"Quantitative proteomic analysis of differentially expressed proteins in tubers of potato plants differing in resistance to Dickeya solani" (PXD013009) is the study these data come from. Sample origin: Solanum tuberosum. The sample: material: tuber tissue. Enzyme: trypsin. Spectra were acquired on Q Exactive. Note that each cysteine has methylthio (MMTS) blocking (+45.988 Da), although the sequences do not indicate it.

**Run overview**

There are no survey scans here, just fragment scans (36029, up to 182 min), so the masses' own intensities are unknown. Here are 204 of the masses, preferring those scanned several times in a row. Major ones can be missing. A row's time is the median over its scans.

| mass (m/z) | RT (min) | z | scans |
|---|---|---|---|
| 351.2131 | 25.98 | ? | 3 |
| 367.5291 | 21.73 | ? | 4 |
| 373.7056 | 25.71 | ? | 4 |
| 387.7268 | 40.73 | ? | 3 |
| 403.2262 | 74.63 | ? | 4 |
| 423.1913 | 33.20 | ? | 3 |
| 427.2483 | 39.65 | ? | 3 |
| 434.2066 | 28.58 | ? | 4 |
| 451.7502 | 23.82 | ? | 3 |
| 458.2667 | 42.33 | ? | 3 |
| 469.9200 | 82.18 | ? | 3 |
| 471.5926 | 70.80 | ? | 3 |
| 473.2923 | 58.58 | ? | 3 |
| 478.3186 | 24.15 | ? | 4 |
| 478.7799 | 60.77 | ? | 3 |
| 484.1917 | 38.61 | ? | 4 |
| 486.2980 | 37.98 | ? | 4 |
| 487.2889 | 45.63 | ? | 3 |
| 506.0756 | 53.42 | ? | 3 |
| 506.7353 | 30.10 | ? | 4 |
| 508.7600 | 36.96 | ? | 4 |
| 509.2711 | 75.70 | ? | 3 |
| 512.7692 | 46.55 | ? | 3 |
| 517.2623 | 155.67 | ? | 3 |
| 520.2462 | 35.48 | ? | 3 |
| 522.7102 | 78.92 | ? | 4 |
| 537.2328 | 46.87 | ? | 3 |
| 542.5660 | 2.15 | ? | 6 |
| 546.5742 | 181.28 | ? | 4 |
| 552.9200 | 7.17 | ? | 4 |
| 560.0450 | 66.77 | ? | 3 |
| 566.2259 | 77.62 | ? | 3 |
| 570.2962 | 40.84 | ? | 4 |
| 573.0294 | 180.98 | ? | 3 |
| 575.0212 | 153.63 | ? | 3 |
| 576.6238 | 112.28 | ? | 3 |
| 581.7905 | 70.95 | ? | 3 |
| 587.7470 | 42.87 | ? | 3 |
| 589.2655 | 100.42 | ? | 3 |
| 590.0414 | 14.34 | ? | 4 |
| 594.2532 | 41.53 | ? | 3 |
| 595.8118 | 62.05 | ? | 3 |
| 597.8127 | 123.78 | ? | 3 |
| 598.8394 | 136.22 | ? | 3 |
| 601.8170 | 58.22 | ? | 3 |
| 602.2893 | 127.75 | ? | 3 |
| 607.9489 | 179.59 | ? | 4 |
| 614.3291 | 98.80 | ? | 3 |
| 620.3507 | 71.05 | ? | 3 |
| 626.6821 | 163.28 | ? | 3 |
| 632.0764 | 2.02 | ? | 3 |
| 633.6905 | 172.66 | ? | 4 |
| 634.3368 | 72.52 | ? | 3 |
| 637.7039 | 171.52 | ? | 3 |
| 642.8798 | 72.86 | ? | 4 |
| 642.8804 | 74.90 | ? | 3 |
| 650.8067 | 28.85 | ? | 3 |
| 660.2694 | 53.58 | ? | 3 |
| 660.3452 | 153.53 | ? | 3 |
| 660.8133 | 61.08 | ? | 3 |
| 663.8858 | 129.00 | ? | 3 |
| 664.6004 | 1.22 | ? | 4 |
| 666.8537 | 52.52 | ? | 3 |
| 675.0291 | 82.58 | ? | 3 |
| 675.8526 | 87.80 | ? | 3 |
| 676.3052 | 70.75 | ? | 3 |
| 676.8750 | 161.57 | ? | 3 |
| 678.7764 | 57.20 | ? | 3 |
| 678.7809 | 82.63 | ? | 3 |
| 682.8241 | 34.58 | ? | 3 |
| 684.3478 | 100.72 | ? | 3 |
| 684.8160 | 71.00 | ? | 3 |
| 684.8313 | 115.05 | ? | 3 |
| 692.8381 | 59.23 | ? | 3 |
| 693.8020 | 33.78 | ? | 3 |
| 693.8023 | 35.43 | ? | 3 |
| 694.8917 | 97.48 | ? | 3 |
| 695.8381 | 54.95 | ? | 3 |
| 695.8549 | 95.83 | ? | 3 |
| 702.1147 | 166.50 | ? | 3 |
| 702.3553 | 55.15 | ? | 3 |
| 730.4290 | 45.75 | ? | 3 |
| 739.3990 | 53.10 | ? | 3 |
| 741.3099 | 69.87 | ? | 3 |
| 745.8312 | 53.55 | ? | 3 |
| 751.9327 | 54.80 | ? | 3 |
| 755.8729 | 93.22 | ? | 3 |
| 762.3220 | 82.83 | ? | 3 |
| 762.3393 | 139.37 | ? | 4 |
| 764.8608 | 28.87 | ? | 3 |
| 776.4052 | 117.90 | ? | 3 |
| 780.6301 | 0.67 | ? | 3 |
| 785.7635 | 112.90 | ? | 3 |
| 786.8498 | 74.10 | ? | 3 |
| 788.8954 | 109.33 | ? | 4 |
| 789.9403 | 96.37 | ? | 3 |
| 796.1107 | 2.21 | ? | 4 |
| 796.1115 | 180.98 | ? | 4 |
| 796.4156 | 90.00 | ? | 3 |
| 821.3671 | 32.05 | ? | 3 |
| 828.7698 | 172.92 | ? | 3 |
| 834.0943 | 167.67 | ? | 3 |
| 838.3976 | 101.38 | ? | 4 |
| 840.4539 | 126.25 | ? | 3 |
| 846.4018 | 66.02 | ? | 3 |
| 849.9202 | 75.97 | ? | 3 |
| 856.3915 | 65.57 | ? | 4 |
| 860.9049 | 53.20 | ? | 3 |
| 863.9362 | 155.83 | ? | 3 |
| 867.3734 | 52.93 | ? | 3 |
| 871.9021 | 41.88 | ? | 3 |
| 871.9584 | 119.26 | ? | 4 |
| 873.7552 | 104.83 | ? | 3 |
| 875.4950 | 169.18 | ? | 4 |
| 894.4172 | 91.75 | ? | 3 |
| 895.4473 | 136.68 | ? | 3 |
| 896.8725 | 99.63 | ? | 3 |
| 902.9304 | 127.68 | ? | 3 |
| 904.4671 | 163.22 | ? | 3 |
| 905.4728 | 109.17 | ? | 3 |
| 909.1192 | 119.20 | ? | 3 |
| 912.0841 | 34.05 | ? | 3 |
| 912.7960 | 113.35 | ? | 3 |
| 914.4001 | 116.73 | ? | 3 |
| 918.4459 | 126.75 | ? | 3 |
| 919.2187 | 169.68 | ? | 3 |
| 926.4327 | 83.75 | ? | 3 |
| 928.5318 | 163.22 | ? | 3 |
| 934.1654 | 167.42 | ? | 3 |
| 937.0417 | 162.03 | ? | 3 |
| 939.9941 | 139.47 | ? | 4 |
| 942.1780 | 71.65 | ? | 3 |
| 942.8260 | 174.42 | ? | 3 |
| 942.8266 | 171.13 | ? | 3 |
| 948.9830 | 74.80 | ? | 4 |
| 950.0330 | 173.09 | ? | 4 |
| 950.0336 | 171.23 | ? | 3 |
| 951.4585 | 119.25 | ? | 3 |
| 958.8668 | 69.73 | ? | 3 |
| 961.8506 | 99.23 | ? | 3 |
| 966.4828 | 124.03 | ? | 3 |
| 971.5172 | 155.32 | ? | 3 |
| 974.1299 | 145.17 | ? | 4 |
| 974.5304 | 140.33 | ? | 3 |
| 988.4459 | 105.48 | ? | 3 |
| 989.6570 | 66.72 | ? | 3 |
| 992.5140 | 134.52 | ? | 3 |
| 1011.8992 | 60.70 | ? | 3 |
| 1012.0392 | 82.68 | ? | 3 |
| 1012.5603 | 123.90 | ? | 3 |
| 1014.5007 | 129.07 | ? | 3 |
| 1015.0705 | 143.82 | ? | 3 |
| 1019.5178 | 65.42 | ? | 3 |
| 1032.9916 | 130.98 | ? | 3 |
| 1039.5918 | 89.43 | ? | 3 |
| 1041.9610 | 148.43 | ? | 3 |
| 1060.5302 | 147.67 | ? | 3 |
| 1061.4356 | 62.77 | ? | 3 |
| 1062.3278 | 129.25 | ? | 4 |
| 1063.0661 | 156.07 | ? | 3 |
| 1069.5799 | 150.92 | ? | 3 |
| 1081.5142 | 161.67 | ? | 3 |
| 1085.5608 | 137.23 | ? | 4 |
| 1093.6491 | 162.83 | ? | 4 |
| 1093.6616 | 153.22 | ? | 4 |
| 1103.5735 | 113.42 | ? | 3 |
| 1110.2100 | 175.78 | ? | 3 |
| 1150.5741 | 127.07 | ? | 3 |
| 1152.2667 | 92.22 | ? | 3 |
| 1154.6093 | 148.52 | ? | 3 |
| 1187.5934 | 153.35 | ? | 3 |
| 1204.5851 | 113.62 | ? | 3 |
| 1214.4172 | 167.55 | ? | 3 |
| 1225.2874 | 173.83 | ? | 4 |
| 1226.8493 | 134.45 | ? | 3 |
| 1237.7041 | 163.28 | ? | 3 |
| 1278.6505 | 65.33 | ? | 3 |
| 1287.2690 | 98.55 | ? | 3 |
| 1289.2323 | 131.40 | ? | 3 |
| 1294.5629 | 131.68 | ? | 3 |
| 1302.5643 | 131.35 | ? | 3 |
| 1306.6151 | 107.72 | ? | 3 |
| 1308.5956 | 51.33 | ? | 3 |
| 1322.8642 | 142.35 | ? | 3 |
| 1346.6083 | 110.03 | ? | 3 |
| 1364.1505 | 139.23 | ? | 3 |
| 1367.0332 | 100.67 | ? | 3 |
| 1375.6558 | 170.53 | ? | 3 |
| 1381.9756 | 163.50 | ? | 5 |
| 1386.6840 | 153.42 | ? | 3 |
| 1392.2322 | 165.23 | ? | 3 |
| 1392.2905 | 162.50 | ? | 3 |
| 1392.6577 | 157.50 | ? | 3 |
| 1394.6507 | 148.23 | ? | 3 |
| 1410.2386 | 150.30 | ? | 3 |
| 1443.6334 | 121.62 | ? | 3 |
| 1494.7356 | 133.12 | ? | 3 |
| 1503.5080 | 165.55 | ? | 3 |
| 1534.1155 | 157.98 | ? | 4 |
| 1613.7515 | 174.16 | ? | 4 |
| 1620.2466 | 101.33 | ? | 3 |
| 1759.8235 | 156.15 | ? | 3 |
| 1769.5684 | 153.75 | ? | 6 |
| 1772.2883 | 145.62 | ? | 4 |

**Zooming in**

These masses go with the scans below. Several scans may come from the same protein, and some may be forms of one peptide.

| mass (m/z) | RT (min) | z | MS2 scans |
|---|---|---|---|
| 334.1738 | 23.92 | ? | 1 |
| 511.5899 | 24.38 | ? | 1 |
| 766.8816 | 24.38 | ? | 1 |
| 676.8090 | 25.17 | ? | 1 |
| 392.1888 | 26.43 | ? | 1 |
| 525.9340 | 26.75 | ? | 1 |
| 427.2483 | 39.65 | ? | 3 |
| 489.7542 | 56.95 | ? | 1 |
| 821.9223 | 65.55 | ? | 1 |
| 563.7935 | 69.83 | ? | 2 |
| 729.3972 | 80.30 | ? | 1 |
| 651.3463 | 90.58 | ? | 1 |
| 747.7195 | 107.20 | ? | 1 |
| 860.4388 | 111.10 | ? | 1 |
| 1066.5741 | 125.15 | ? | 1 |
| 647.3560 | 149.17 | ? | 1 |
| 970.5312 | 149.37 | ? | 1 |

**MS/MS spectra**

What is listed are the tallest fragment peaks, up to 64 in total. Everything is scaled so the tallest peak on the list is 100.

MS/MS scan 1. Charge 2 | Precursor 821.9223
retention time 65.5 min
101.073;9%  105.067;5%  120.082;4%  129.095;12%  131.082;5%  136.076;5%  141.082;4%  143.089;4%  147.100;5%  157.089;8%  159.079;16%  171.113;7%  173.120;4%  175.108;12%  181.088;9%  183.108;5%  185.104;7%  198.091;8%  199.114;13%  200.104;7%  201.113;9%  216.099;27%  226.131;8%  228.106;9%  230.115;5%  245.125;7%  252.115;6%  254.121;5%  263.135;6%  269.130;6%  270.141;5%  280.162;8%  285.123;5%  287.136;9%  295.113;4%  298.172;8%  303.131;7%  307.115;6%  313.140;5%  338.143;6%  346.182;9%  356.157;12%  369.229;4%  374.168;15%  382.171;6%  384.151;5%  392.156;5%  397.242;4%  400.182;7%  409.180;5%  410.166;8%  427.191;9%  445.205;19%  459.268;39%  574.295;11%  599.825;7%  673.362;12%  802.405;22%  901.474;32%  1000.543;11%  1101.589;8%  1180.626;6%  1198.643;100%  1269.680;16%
ID: ASSQAPTVVEVDLGNR
Reliability: very strong, 99%
Peaks accounted for:
a2: 131.082
b2: 159.079
int. LG: 171.113
int. QA: 200.104
int. SQ: 216.099
int. SQA: 287.136
int. SSQ: 303.131
y3: 346.182
b4-H2O: 356.157
b4: 374.168
int. PTVV: 397.242
int. DLGN: 400.182
b5-H2O: 427.191
b5: 445.205
y4: 459.268
y5: 574.295
y11++: 599.825
y6: 673.362
y7: 802.405
y8: 901.474
y9: 1000.543
y10: 1101.589
y11-H2O: 1180.626
y11: 1198.643
y12: 1269.680

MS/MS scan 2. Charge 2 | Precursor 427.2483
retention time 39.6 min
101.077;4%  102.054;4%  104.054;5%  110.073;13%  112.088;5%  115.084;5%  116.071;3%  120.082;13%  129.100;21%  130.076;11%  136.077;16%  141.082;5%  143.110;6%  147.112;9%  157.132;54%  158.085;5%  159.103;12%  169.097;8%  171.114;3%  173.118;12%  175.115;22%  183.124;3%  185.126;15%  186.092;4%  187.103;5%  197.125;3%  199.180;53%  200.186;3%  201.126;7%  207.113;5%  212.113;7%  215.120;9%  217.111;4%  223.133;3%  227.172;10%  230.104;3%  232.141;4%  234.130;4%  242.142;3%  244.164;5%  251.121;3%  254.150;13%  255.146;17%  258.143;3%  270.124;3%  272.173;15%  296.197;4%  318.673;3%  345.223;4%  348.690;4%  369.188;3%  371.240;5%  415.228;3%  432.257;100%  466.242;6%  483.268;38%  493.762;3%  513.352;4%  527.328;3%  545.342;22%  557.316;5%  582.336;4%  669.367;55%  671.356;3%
ID: AISVPNPR
Reliability: moderate, 70%
Peaks accounted for:
Imm-R-NH3: 112.088
a2: 157.132
b2: 185.126
y4++: 242.142
a3: 244.164
b3-H2O: 254.150
y2-NH3: 255.146
y2: 272.173
y3-NH3: 369.188
y4-NH3: 466.242
y4: 483.268
b6: 582.336
y6: 669.367

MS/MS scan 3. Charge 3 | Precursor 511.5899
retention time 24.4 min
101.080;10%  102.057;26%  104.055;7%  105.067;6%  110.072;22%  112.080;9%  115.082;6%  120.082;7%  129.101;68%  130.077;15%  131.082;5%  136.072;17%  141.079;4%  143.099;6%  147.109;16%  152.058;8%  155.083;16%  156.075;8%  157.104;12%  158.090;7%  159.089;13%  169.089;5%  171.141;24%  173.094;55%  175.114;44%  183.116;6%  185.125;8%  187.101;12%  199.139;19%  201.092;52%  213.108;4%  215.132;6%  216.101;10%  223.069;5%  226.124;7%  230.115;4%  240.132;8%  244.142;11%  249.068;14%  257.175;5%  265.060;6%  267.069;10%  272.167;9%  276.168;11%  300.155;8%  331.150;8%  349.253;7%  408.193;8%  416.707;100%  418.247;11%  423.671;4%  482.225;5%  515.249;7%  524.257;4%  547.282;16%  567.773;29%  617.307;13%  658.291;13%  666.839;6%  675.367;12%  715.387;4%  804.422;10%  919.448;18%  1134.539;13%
ID: AEVVSQDEKESGVR
Reliability: very strong, 99%
Peaks accounted for:
y1-NH3: 158.090
a2: 173.094
b3: 300.155
y9-H2O++: 515.249
y9++: 524.257
y5: 547.282
y10++: 567.773
y11++: 617.307
y12++: 666.839
y7: 804.422
y8: 919.448
y10: 1134.539

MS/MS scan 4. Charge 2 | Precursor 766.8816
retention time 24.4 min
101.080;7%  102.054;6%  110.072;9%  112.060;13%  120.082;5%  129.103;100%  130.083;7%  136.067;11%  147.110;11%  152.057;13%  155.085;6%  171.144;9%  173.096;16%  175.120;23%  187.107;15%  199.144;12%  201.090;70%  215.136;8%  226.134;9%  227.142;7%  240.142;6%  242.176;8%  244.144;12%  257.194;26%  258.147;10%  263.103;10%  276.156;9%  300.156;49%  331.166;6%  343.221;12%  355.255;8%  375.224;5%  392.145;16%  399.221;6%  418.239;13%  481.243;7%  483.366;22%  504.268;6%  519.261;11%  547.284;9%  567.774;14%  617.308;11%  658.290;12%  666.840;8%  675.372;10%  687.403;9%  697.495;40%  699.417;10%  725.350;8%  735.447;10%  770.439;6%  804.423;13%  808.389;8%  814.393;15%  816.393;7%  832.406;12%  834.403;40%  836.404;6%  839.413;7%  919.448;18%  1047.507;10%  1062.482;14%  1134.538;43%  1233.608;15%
Same neutral mass as scan 3, in a different charge state and at about the same time. The peaks in common include that scan's b3, y5, y7, y8, y10, y10++, y11++ and y12++.
ID: AEVVSQDEKESGVR
Reliability: very strong, 99%
Peaks accounted for:
Imm-E: 102.054
y1: 175.120
b2: 201.090
b3: 300.156
b4: 399.221
y4: 418.239
y5: 547.284
y10++: 567.774
y11++: 617.308
y12++: 666.840
y7: 804.423
y8: 919.448
y9: 1047.507
y10: 1134.538
y11: 1233.608

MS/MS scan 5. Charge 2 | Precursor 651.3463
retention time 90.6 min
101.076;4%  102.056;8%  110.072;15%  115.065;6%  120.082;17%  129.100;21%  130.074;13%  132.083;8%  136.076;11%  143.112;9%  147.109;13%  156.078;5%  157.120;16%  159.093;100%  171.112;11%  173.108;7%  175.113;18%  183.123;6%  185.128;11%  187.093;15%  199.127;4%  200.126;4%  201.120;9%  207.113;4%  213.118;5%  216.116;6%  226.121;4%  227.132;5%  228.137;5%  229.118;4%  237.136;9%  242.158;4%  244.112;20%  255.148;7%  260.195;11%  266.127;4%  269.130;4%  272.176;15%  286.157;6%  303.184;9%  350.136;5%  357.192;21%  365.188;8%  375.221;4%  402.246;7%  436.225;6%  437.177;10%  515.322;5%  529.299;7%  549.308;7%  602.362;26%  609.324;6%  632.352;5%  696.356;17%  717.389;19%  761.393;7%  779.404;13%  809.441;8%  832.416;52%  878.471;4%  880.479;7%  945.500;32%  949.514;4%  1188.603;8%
ID: LGWIDDSLVQR
Reliability: very strong, 99%
Peaks accounted for:
Imm-W: 159.093
b2: 171.112
b3: 357.192
y3: 402.246
y5: 602.362
y6: 717.389
y7: 832.416
y8: 945.500
y10: 1188.603

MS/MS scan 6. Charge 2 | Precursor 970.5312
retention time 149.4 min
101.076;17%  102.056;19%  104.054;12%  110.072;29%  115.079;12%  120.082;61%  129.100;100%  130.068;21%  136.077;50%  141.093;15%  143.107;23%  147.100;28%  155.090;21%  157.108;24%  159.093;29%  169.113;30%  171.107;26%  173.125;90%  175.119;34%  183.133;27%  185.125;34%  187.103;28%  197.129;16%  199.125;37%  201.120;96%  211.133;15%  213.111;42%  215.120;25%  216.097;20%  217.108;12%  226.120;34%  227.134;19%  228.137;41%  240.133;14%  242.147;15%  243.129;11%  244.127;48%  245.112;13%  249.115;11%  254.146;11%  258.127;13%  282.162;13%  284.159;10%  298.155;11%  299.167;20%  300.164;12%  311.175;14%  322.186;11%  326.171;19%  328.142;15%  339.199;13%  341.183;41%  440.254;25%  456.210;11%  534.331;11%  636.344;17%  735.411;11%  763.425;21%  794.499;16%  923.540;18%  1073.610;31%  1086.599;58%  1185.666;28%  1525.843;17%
ID: SLVDPDKVYEFIVLFR
Reliability: very strong, 99%
Peaks accounted for:
Imm-E: 102.056
Imm-F: 120.082
Imm-Y: 136.077
y1-H2O: 157.108
a2: 173.125
y1: 175.119
b2: 201.120
y2: 322.186
int. PDK: 341.183
int. PDKV: 440.254
int. DPDK: 456.210
y4: 534.331
y12++: 763.425
y6: 794.499
y7: 923.540
y8: 1086.599
y9: 1185.666
y12: 1525.843

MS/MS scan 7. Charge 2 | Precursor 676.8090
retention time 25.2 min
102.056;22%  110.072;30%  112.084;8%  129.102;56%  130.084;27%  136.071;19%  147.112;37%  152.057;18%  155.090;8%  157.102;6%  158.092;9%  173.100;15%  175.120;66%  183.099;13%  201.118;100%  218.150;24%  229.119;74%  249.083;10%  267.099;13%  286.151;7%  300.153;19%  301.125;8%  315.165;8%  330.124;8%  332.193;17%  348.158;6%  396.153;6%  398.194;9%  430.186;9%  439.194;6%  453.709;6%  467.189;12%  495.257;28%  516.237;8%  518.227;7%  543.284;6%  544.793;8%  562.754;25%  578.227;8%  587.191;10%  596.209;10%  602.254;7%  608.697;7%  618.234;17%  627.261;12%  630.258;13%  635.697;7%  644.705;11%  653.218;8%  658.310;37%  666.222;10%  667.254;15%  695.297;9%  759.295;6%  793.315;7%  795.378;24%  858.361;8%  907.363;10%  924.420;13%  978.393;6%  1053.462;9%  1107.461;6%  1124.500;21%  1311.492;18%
ID: VEAEEHYYNAK
Reliability: very strong, 99%
Peaks accounted for:
Imm-E: 102.056
Imm-H: 110.072
y1-H2O: 129.102
y1-NH3: 130.084
y1: 147.112
y2: 218.150
b2: 229.119
b3: 300.153
y3-NH3: 315.165
y3: 332.193
b6++: 348.158
int. EEH: 396.153
y6++: 398.194
y7-H2O++: 453.709
int. AEEH: 467.189
y4: 495.257
y8-H2O++: 518.227
y9++: 562.754
y5: 658.310
b6: 695.297
y6: 795.378
b7: 858.361
y7: 924.420
y8: 1053.462
y9-NH3: 1107.461
y9: 1124.500

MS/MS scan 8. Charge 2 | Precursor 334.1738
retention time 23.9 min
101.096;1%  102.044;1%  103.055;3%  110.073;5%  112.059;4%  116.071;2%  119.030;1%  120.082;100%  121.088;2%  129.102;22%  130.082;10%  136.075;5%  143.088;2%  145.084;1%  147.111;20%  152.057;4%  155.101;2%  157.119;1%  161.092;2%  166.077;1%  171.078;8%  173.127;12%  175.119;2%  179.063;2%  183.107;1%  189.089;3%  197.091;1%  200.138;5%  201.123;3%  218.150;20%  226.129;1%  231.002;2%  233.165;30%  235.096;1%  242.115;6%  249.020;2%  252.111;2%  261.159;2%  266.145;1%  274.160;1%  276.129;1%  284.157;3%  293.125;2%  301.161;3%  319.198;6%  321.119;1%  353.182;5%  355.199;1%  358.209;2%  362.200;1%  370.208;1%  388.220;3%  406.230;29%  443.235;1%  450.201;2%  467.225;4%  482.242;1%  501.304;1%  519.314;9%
ID: unassigned

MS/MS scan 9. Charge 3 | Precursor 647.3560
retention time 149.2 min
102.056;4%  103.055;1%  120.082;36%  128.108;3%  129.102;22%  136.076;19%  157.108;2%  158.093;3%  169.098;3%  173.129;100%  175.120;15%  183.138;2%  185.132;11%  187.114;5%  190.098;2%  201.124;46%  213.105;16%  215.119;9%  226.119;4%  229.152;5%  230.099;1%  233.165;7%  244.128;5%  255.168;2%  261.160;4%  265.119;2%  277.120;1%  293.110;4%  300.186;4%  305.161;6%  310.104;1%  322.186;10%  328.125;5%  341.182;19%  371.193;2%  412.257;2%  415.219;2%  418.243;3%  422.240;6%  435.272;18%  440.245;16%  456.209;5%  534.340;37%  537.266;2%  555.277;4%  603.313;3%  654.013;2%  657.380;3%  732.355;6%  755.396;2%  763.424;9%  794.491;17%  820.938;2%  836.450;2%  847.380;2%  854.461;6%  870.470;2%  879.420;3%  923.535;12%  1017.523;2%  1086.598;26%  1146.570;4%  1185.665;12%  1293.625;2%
The same neutral mass as scan 6, at another charge and at about the same time. Shared peaks include scan 6's y1, y2, y4, y6, y7, y8, y9 and y12++.
ID: SLVDPDKVYEFIVLFR
Reliability: very strong, 99%
Peaks accounted for:
Imm-E: 102.056
Imm-F: 120.082
Imm-Y: 136.076
y1-H2O: 157.108
y1-NH3: 158.093
a2: 173.129
y1: 175.120
b2: 201.124
int. FI-CO: 233.165
int. DK: 244.128
int. FI: 261.160
int. EF: 277.120
y2-NH3: 305.161
y2: 322.186
int. PDK: 341.182
b4: 415.219
y3-NH3: 418.243
y3: 435.272
int. DPDK: 456.209
y4: 534.340
int. PDKVY: 603.313
y10++: 657.380
int. PDKVYE: 732.355
b7: 755.396
y12++: 763.424
y6: 794.491
y13++: 820.938
b8-H2O: 836.450
b8: 854.461
y14++: 870.470
y7: 923.535
b9: 1017.523
y8: 1086.598
b10: 1146.570
y9: 1185.665
b11: 1293.625

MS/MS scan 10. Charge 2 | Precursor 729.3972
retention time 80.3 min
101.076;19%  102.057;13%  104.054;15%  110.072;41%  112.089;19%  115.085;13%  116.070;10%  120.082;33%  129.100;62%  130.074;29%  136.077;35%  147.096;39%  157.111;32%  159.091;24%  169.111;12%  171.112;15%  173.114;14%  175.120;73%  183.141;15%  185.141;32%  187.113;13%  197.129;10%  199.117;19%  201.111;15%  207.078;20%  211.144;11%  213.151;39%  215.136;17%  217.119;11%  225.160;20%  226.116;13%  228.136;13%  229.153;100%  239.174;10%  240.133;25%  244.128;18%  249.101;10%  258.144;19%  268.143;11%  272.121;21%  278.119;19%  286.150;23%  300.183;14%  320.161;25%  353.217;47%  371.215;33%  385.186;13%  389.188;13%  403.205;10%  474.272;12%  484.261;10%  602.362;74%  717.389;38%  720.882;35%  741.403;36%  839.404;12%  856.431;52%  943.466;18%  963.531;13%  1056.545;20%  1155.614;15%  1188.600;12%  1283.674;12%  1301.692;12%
Compared with scan 5, this peptide measures about 156.10 Da heavier. Shared peaks include scan 5's y5, y6 and y10.
ID: RLGWIDDSLVQR
Reliability: very strong, 99%
Peaks accounted for:
Imm-W: 159.091
y1: 175.120
y2-NH3: 286.150
y5: 602.362
y6: 717.389
precursor-NH3++: 720.882
b6: 741.403
b7-NH3: 839.404
b7: 856.431
b8: 943.466
b9: 1056.545
b10: 1155.614
y10: 1188.600
b11: 1283.674
y11: 1301.692

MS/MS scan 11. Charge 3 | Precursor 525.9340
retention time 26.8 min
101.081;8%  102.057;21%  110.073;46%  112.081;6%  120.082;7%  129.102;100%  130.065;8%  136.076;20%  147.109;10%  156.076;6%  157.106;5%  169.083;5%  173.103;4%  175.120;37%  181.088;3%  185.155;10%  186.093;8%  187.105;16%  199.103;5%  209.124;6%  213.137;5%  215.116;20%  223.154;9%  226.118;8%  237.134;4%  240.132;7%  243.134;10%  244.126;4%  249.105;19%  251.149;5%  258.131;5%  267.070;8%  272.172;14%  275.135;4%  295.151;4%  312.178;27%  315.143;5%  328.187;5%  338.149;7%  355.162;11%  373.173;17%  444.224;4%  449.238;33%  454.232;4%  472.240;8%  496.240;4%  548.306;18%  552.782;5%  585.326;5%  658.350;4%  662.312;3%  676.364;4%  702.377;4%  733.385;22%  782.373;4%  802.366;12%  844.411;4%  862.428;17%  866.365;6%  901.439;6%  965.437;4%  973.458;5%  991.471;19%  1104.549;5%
ID: (+42.01)-SKDVIEEGQVHHR
Reliability: very strong, 99%
Peaks accounted for:
a1: 102.057
Imm-H: 110.073
y1: 175.120
int. VH: 237.134
b2-H2O: 240.132
int. IE: 243.134
y2-NH3: 295.151
y2: 312.178
int. DVI: 328.187
b3-H2O: 355.162
b3: 373.173
y3: 449.238
b4-H2O: 454.232
b4: 472.240
y8++: 496.240
y4: 548.306
y9++: 552.782
b5: 585.326
y5: 676.364
y6: 733.385
y7-H2O: 844.411
y7: 862.428
y8-H2O: 973.458
y8: 991.471
y9: 1104.549

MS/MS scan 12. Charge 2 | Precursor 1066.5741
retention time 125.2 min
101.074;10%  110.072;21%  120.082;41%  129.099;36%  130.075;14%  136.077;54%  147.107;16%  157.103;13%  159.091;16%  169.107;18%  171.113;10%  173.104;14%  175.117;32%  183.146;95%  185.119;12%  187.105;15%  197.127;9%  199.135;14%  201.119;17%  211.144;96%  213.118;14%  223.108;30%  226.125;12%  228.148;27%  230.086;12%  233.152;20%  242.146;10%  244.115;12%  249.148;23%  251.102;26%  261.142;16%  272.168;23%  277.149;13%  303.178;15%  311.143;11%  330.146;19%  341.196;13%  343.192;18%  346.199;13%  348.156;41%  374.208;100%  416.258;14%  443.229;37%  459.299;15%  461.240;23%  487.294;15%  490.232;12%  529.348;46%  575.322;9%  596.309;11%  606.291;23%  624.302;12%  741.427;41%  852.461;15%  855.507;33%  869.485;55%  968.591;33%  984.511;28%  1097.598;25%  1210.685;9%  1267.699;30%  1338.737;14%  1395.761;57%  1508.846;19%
ID: SYPIYIGAGLLDQPDLLQR
Reliability: very strong, 99%
Peaks accounted for:
Imm-Y: 136.077
int. IG: 171.113
y1: 175.117
int. PI: 211.144
a2: 223.108
b2: 251.102
y2: 303.178
b3-H2O: 330.146
b3: 348.156
int. YPI: 374.208
y3: 416.258
b4-H2O: 443.229
b4: 461.240
int. PIYI: 487.294
y4: 529.348
a5: 596.309
b5-H2O: 606.291
b5: 624.302
y6: 741.427
y7-NH3: 852.461
y7: 869.485
y8: 984.511
y9: 1097.598
y10: 1210.685
y11: 1267.699
y12: 1338.737
y13: 1395.761
y14: 1508.846

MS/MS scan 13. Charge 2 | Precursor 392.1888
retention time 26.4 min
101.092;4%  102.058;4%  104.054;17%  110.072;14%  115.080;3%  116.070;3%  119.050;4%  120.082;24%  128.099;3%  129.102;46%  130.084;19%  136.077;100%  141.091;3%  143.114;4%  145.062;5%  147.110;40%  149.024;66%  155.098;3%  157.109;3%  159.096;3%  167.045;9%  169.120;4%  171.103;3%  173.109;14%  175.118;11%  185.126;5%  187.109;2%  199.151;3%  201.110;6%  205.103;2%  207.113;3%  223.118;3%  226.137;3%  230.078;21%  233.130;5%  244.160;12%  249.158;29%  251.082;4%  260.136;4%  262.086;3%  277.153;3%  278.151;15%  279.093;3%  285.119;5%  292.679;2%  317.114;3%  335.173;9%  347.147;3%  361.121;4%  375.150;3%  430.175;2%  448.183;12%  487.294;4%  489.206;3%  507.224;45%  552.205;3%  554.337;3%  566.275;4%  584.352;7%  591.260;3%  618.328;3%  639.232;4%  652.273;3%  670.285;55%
ID: IYDGGMK
Reliability: weak, 45%
Peaks accounted for:
Imm-M: 104.054
y1-H2O: 129.102
y1-NH3: 130.084
Imm-Y: 136.077
y1: 147.110
a2: 249.158
b2: 277.153
y2: 278.151
y3: 335.173
y5-H2O: 489.206
y5: 507.224
y6-H2O: 652.273
y6: 670.285

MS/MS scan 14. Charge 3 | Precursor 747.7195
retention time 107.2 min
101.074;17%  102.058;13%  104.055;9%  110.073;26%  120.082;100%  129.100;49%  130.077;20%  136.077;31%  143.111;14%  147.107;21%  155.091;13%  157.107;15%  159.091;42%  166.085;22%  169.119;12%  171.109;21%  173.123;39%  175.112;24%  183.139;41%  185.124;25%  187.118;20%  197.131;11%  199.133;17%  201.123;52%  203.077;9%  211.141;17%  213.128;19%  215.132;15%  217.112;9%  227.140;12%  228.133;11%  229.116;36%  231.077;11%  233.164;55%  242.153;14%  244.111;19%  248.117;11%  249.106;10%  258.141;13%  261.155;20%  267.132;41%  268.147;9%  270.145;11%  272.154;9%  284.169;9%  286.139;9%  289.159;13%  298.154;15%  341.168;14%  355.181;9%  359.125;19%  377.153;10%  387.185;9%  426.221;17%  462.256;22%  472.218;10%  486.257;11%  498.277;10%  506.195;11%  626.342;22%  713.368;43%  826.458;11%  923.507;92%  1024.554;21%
ID: LFDDQLGLDSLTPISSIHNR
Reliability: strong, 90%
Peaks accounted for:
Imm-H: 110.073
Imm-F: 120.082
y1-H2O: 157.107
a2: 233.164
int. GLD: 286.139
y2: 289.159
y3: 426.221
y8++: 462.256
y5: 626.342
y6: 713.368
y7: 826.458
y8: 923.507
y9: 1024.554

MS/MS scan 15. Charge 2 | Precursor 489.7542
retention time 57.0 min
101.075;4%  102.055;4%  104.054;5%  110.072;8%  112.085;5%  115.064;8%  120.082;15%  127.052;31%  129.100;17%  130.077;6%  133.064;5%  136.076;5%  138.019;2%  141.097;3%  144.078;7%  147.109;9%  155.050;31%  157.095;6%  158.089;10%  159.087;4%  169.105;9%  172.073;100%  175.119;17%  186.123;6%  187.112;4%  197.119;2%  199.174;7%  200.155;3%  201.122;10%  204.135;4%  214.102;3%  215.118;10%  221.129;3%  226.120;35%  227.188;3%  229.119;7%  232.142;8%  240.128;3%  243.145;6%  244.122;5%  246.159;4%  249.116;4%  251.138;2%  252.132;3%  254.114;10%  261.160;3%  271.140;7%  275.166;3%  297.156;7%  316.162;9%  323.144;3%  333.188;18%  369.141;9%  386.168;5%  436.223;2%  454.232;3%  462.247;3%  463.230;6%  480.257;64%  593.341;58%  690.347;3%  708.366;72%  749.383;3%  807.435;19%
ID: GNVDIFTGR
Reliability: very strong, 99%
Peaks accounted for:
Imm-F: 120.082
a2: 144.078
b2: 172.073
y1: 175.119
int. DI-CO: 201.122
int. DI: 229.119
y2: 232.142
a3: 243.145
b3-NH3: 254.114
int. IF: 261.160
b3: 271.140
y3-NH3: 316.162
y3: 333.188
b4-NH3: 369.141
b4: 386.168
y4-H2O: 462.247
y4-NH3: 463.230
y4: 480.257
y5: 593.341
y6: 708.366
y7: 807.435

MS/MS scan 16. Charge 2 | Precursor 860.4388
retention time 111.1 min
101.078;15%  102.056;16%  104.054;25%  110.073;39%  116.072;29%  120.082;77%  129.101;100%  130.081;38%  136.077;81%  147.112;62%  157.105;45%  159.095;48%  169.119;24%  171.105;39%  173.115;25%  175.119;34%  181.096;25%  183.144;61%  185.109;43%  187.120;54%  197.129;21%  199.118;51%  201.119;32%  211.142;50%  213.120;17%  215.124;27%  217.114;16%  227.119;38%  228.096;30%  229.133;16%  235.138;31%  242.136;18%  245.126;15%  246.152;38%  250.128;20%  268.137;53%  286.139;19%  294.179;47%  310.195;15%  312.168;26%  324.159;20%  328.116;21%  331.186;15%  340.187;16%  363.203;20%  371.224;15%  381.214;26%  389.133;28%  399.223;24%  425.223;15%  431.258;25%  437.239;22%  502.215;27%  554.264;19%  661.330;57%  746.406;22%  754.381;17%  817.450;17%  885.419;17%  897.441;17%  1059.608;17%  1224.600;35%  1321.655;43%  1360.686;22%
ID: LPTSPPEIMTVEMFK
Reliability: very strong, 99%
Peaks accounted for:
Imm-E: 102.056
Imm-M: 104.054
Imm-F: 120.082
y1-H2O: 129.101
y1: 147.112
b2: 211.142
int. PTS: 286.139
y2: 294.179
int. PEI: 340.187
b4-H2O: 381.214
b4: 399.223
y3: 425.223
int. PPEI: 437.239
y4: 554.264
y11++: 661.330
y6: 754.381
b8-H2O: 817.450
y7: 885.419
y10: 1224.600
y11: 1321.655

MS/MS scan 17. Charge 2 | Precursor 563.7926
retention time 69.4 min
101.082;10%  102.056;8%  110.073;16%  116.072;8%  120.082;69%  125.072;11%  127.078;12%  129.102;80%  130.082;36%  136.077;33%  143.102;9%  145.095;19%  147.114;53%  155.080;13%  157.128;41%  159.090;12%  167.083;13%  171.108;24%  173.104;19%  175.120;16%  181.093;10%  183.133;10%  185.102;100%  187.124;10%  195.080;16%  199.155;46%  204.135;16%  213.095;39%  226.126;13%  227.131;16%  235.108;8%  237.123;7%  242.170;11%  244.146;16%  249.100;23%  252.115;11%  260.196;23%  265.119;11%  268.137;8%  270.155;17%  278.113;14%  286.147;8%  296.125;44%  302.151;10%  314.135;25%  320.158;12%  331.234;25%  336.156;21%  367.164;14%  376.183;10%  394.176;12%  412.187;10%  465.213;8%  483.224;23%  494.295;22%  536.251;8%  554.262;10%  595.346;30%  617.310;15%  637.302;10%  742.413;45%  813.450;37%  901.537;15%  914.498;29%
ID: DPTAFTYAIK
Reliability: very strong, 99%
Peaks accounted for:
Imm-F: 120.082
y1-H2O: 129.102
Imm-Y: 136.077
y1: 147.114
y2: 260.196
b3-H2O: 296.125
b3: 314.135
y3: 331.234
int. TYA: 336.156
b4-H2O: 367.164
int. FTY-H2O: 394.176
int. FTY: 412.187
int. AFTY: 483.224
y4: 494.295
y5: 595.346
y6: 742.413
y7: 813.450
y8: 914.498

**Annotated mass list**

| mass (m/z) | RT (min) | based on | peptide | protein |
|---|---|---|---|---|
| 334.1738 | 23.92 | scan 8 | unknown | - |
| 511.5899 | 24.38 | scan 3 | AEVVSQDEKESGVR | 3-dehydroquinate synthase, chloroplastic (M0ZVT8) |
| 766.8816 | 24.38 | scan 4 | AEVVSQDEKESGVR | 3-dehydroquinate synthase, chloroplastic (M0ZVT8) |
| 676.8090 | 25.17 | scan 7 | VEAEEHYYNAK | UDP-sulfoquinovose synthase (M1BN71) |
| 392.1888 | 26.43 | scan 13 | IYDGGMK (only a guess) | glutathione transferase (M1CN57), if the peptide is right |
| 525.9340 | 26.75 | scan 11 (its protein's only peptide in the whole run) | (+42.01)-SKDVIEEGQVHHR | Plasma membrane intrinsic protein PIP2-like protein (Q2PYZ4) (rests on one peptide) |
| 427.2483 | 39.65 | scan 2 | AISVPNPR (uncertain) | UDP-sulfoquinovose synthase (M1BN71), if the peptide is right |
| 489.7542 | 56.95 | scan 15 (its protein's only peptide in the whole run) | GNVDIFTGR | PLAT domain-containing protein (A0ABQ7VC84) (rests on one peptide) |
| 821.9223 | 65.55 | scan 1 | ASSQAPTVVEVDLGNR | 3-dehydroquinate synthase, chloroplastic (M0ZVT8) |
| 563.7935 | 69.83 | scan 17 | DPTAFTYAIK | 3-dehydroquinate synthase, chloroplastic (M0ZVT8) |
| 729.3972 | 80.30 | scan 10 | RLGWIDDSLVQR | 3-dehydroquinate synthase, chloroplastic (M0ZVT8) |
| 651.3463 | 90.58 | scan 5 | LGWIDDSLVQR | 3-dehydroquinate synthase, chloroplastic (M0ZVT8) |
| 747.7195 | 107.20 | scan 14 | LFDDQLGLDSLTPISSIHNR | UDP-sulfoquinovose synthase (M1BN71) |
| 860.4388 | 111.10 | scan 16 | LPTSPPEIMTVEMFK | 3-dehydroquinate synthase, chloroplastic (M0ZVT8) |
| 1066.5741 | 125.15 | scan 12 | SYPIYIGAGLLDQPDLLQR | 3-dehydroquinate synthase, chloroplastic (M0ZVT8) |
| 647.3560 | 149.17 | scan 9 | SLVDPDKVYEFIVLFR | glutathione transferase (M1CN57) |
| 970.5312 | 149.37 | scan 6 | SLVDPDKVYEFIVLFR | glutathione transferase (M1CN57) |

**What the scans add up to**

- Scans 1, 3, 4, 5, 10, 12, 16 and 17: 7 peptides of 3-dehydroquinate synthase, chloroplastic (LOC102598775, M0ZVT8). These scans cover residues 70-104, 287-296, 303-316, 357-368 and 378-392 of its 439 residues.
- Scans 7 and 14: 2 peptides of UDP-sulfoquinovose synthase (LOC102597858, M1BN71). These scans cover residues 125-144 and 415-425 of its 481 residues. Scan 2 may belong here too.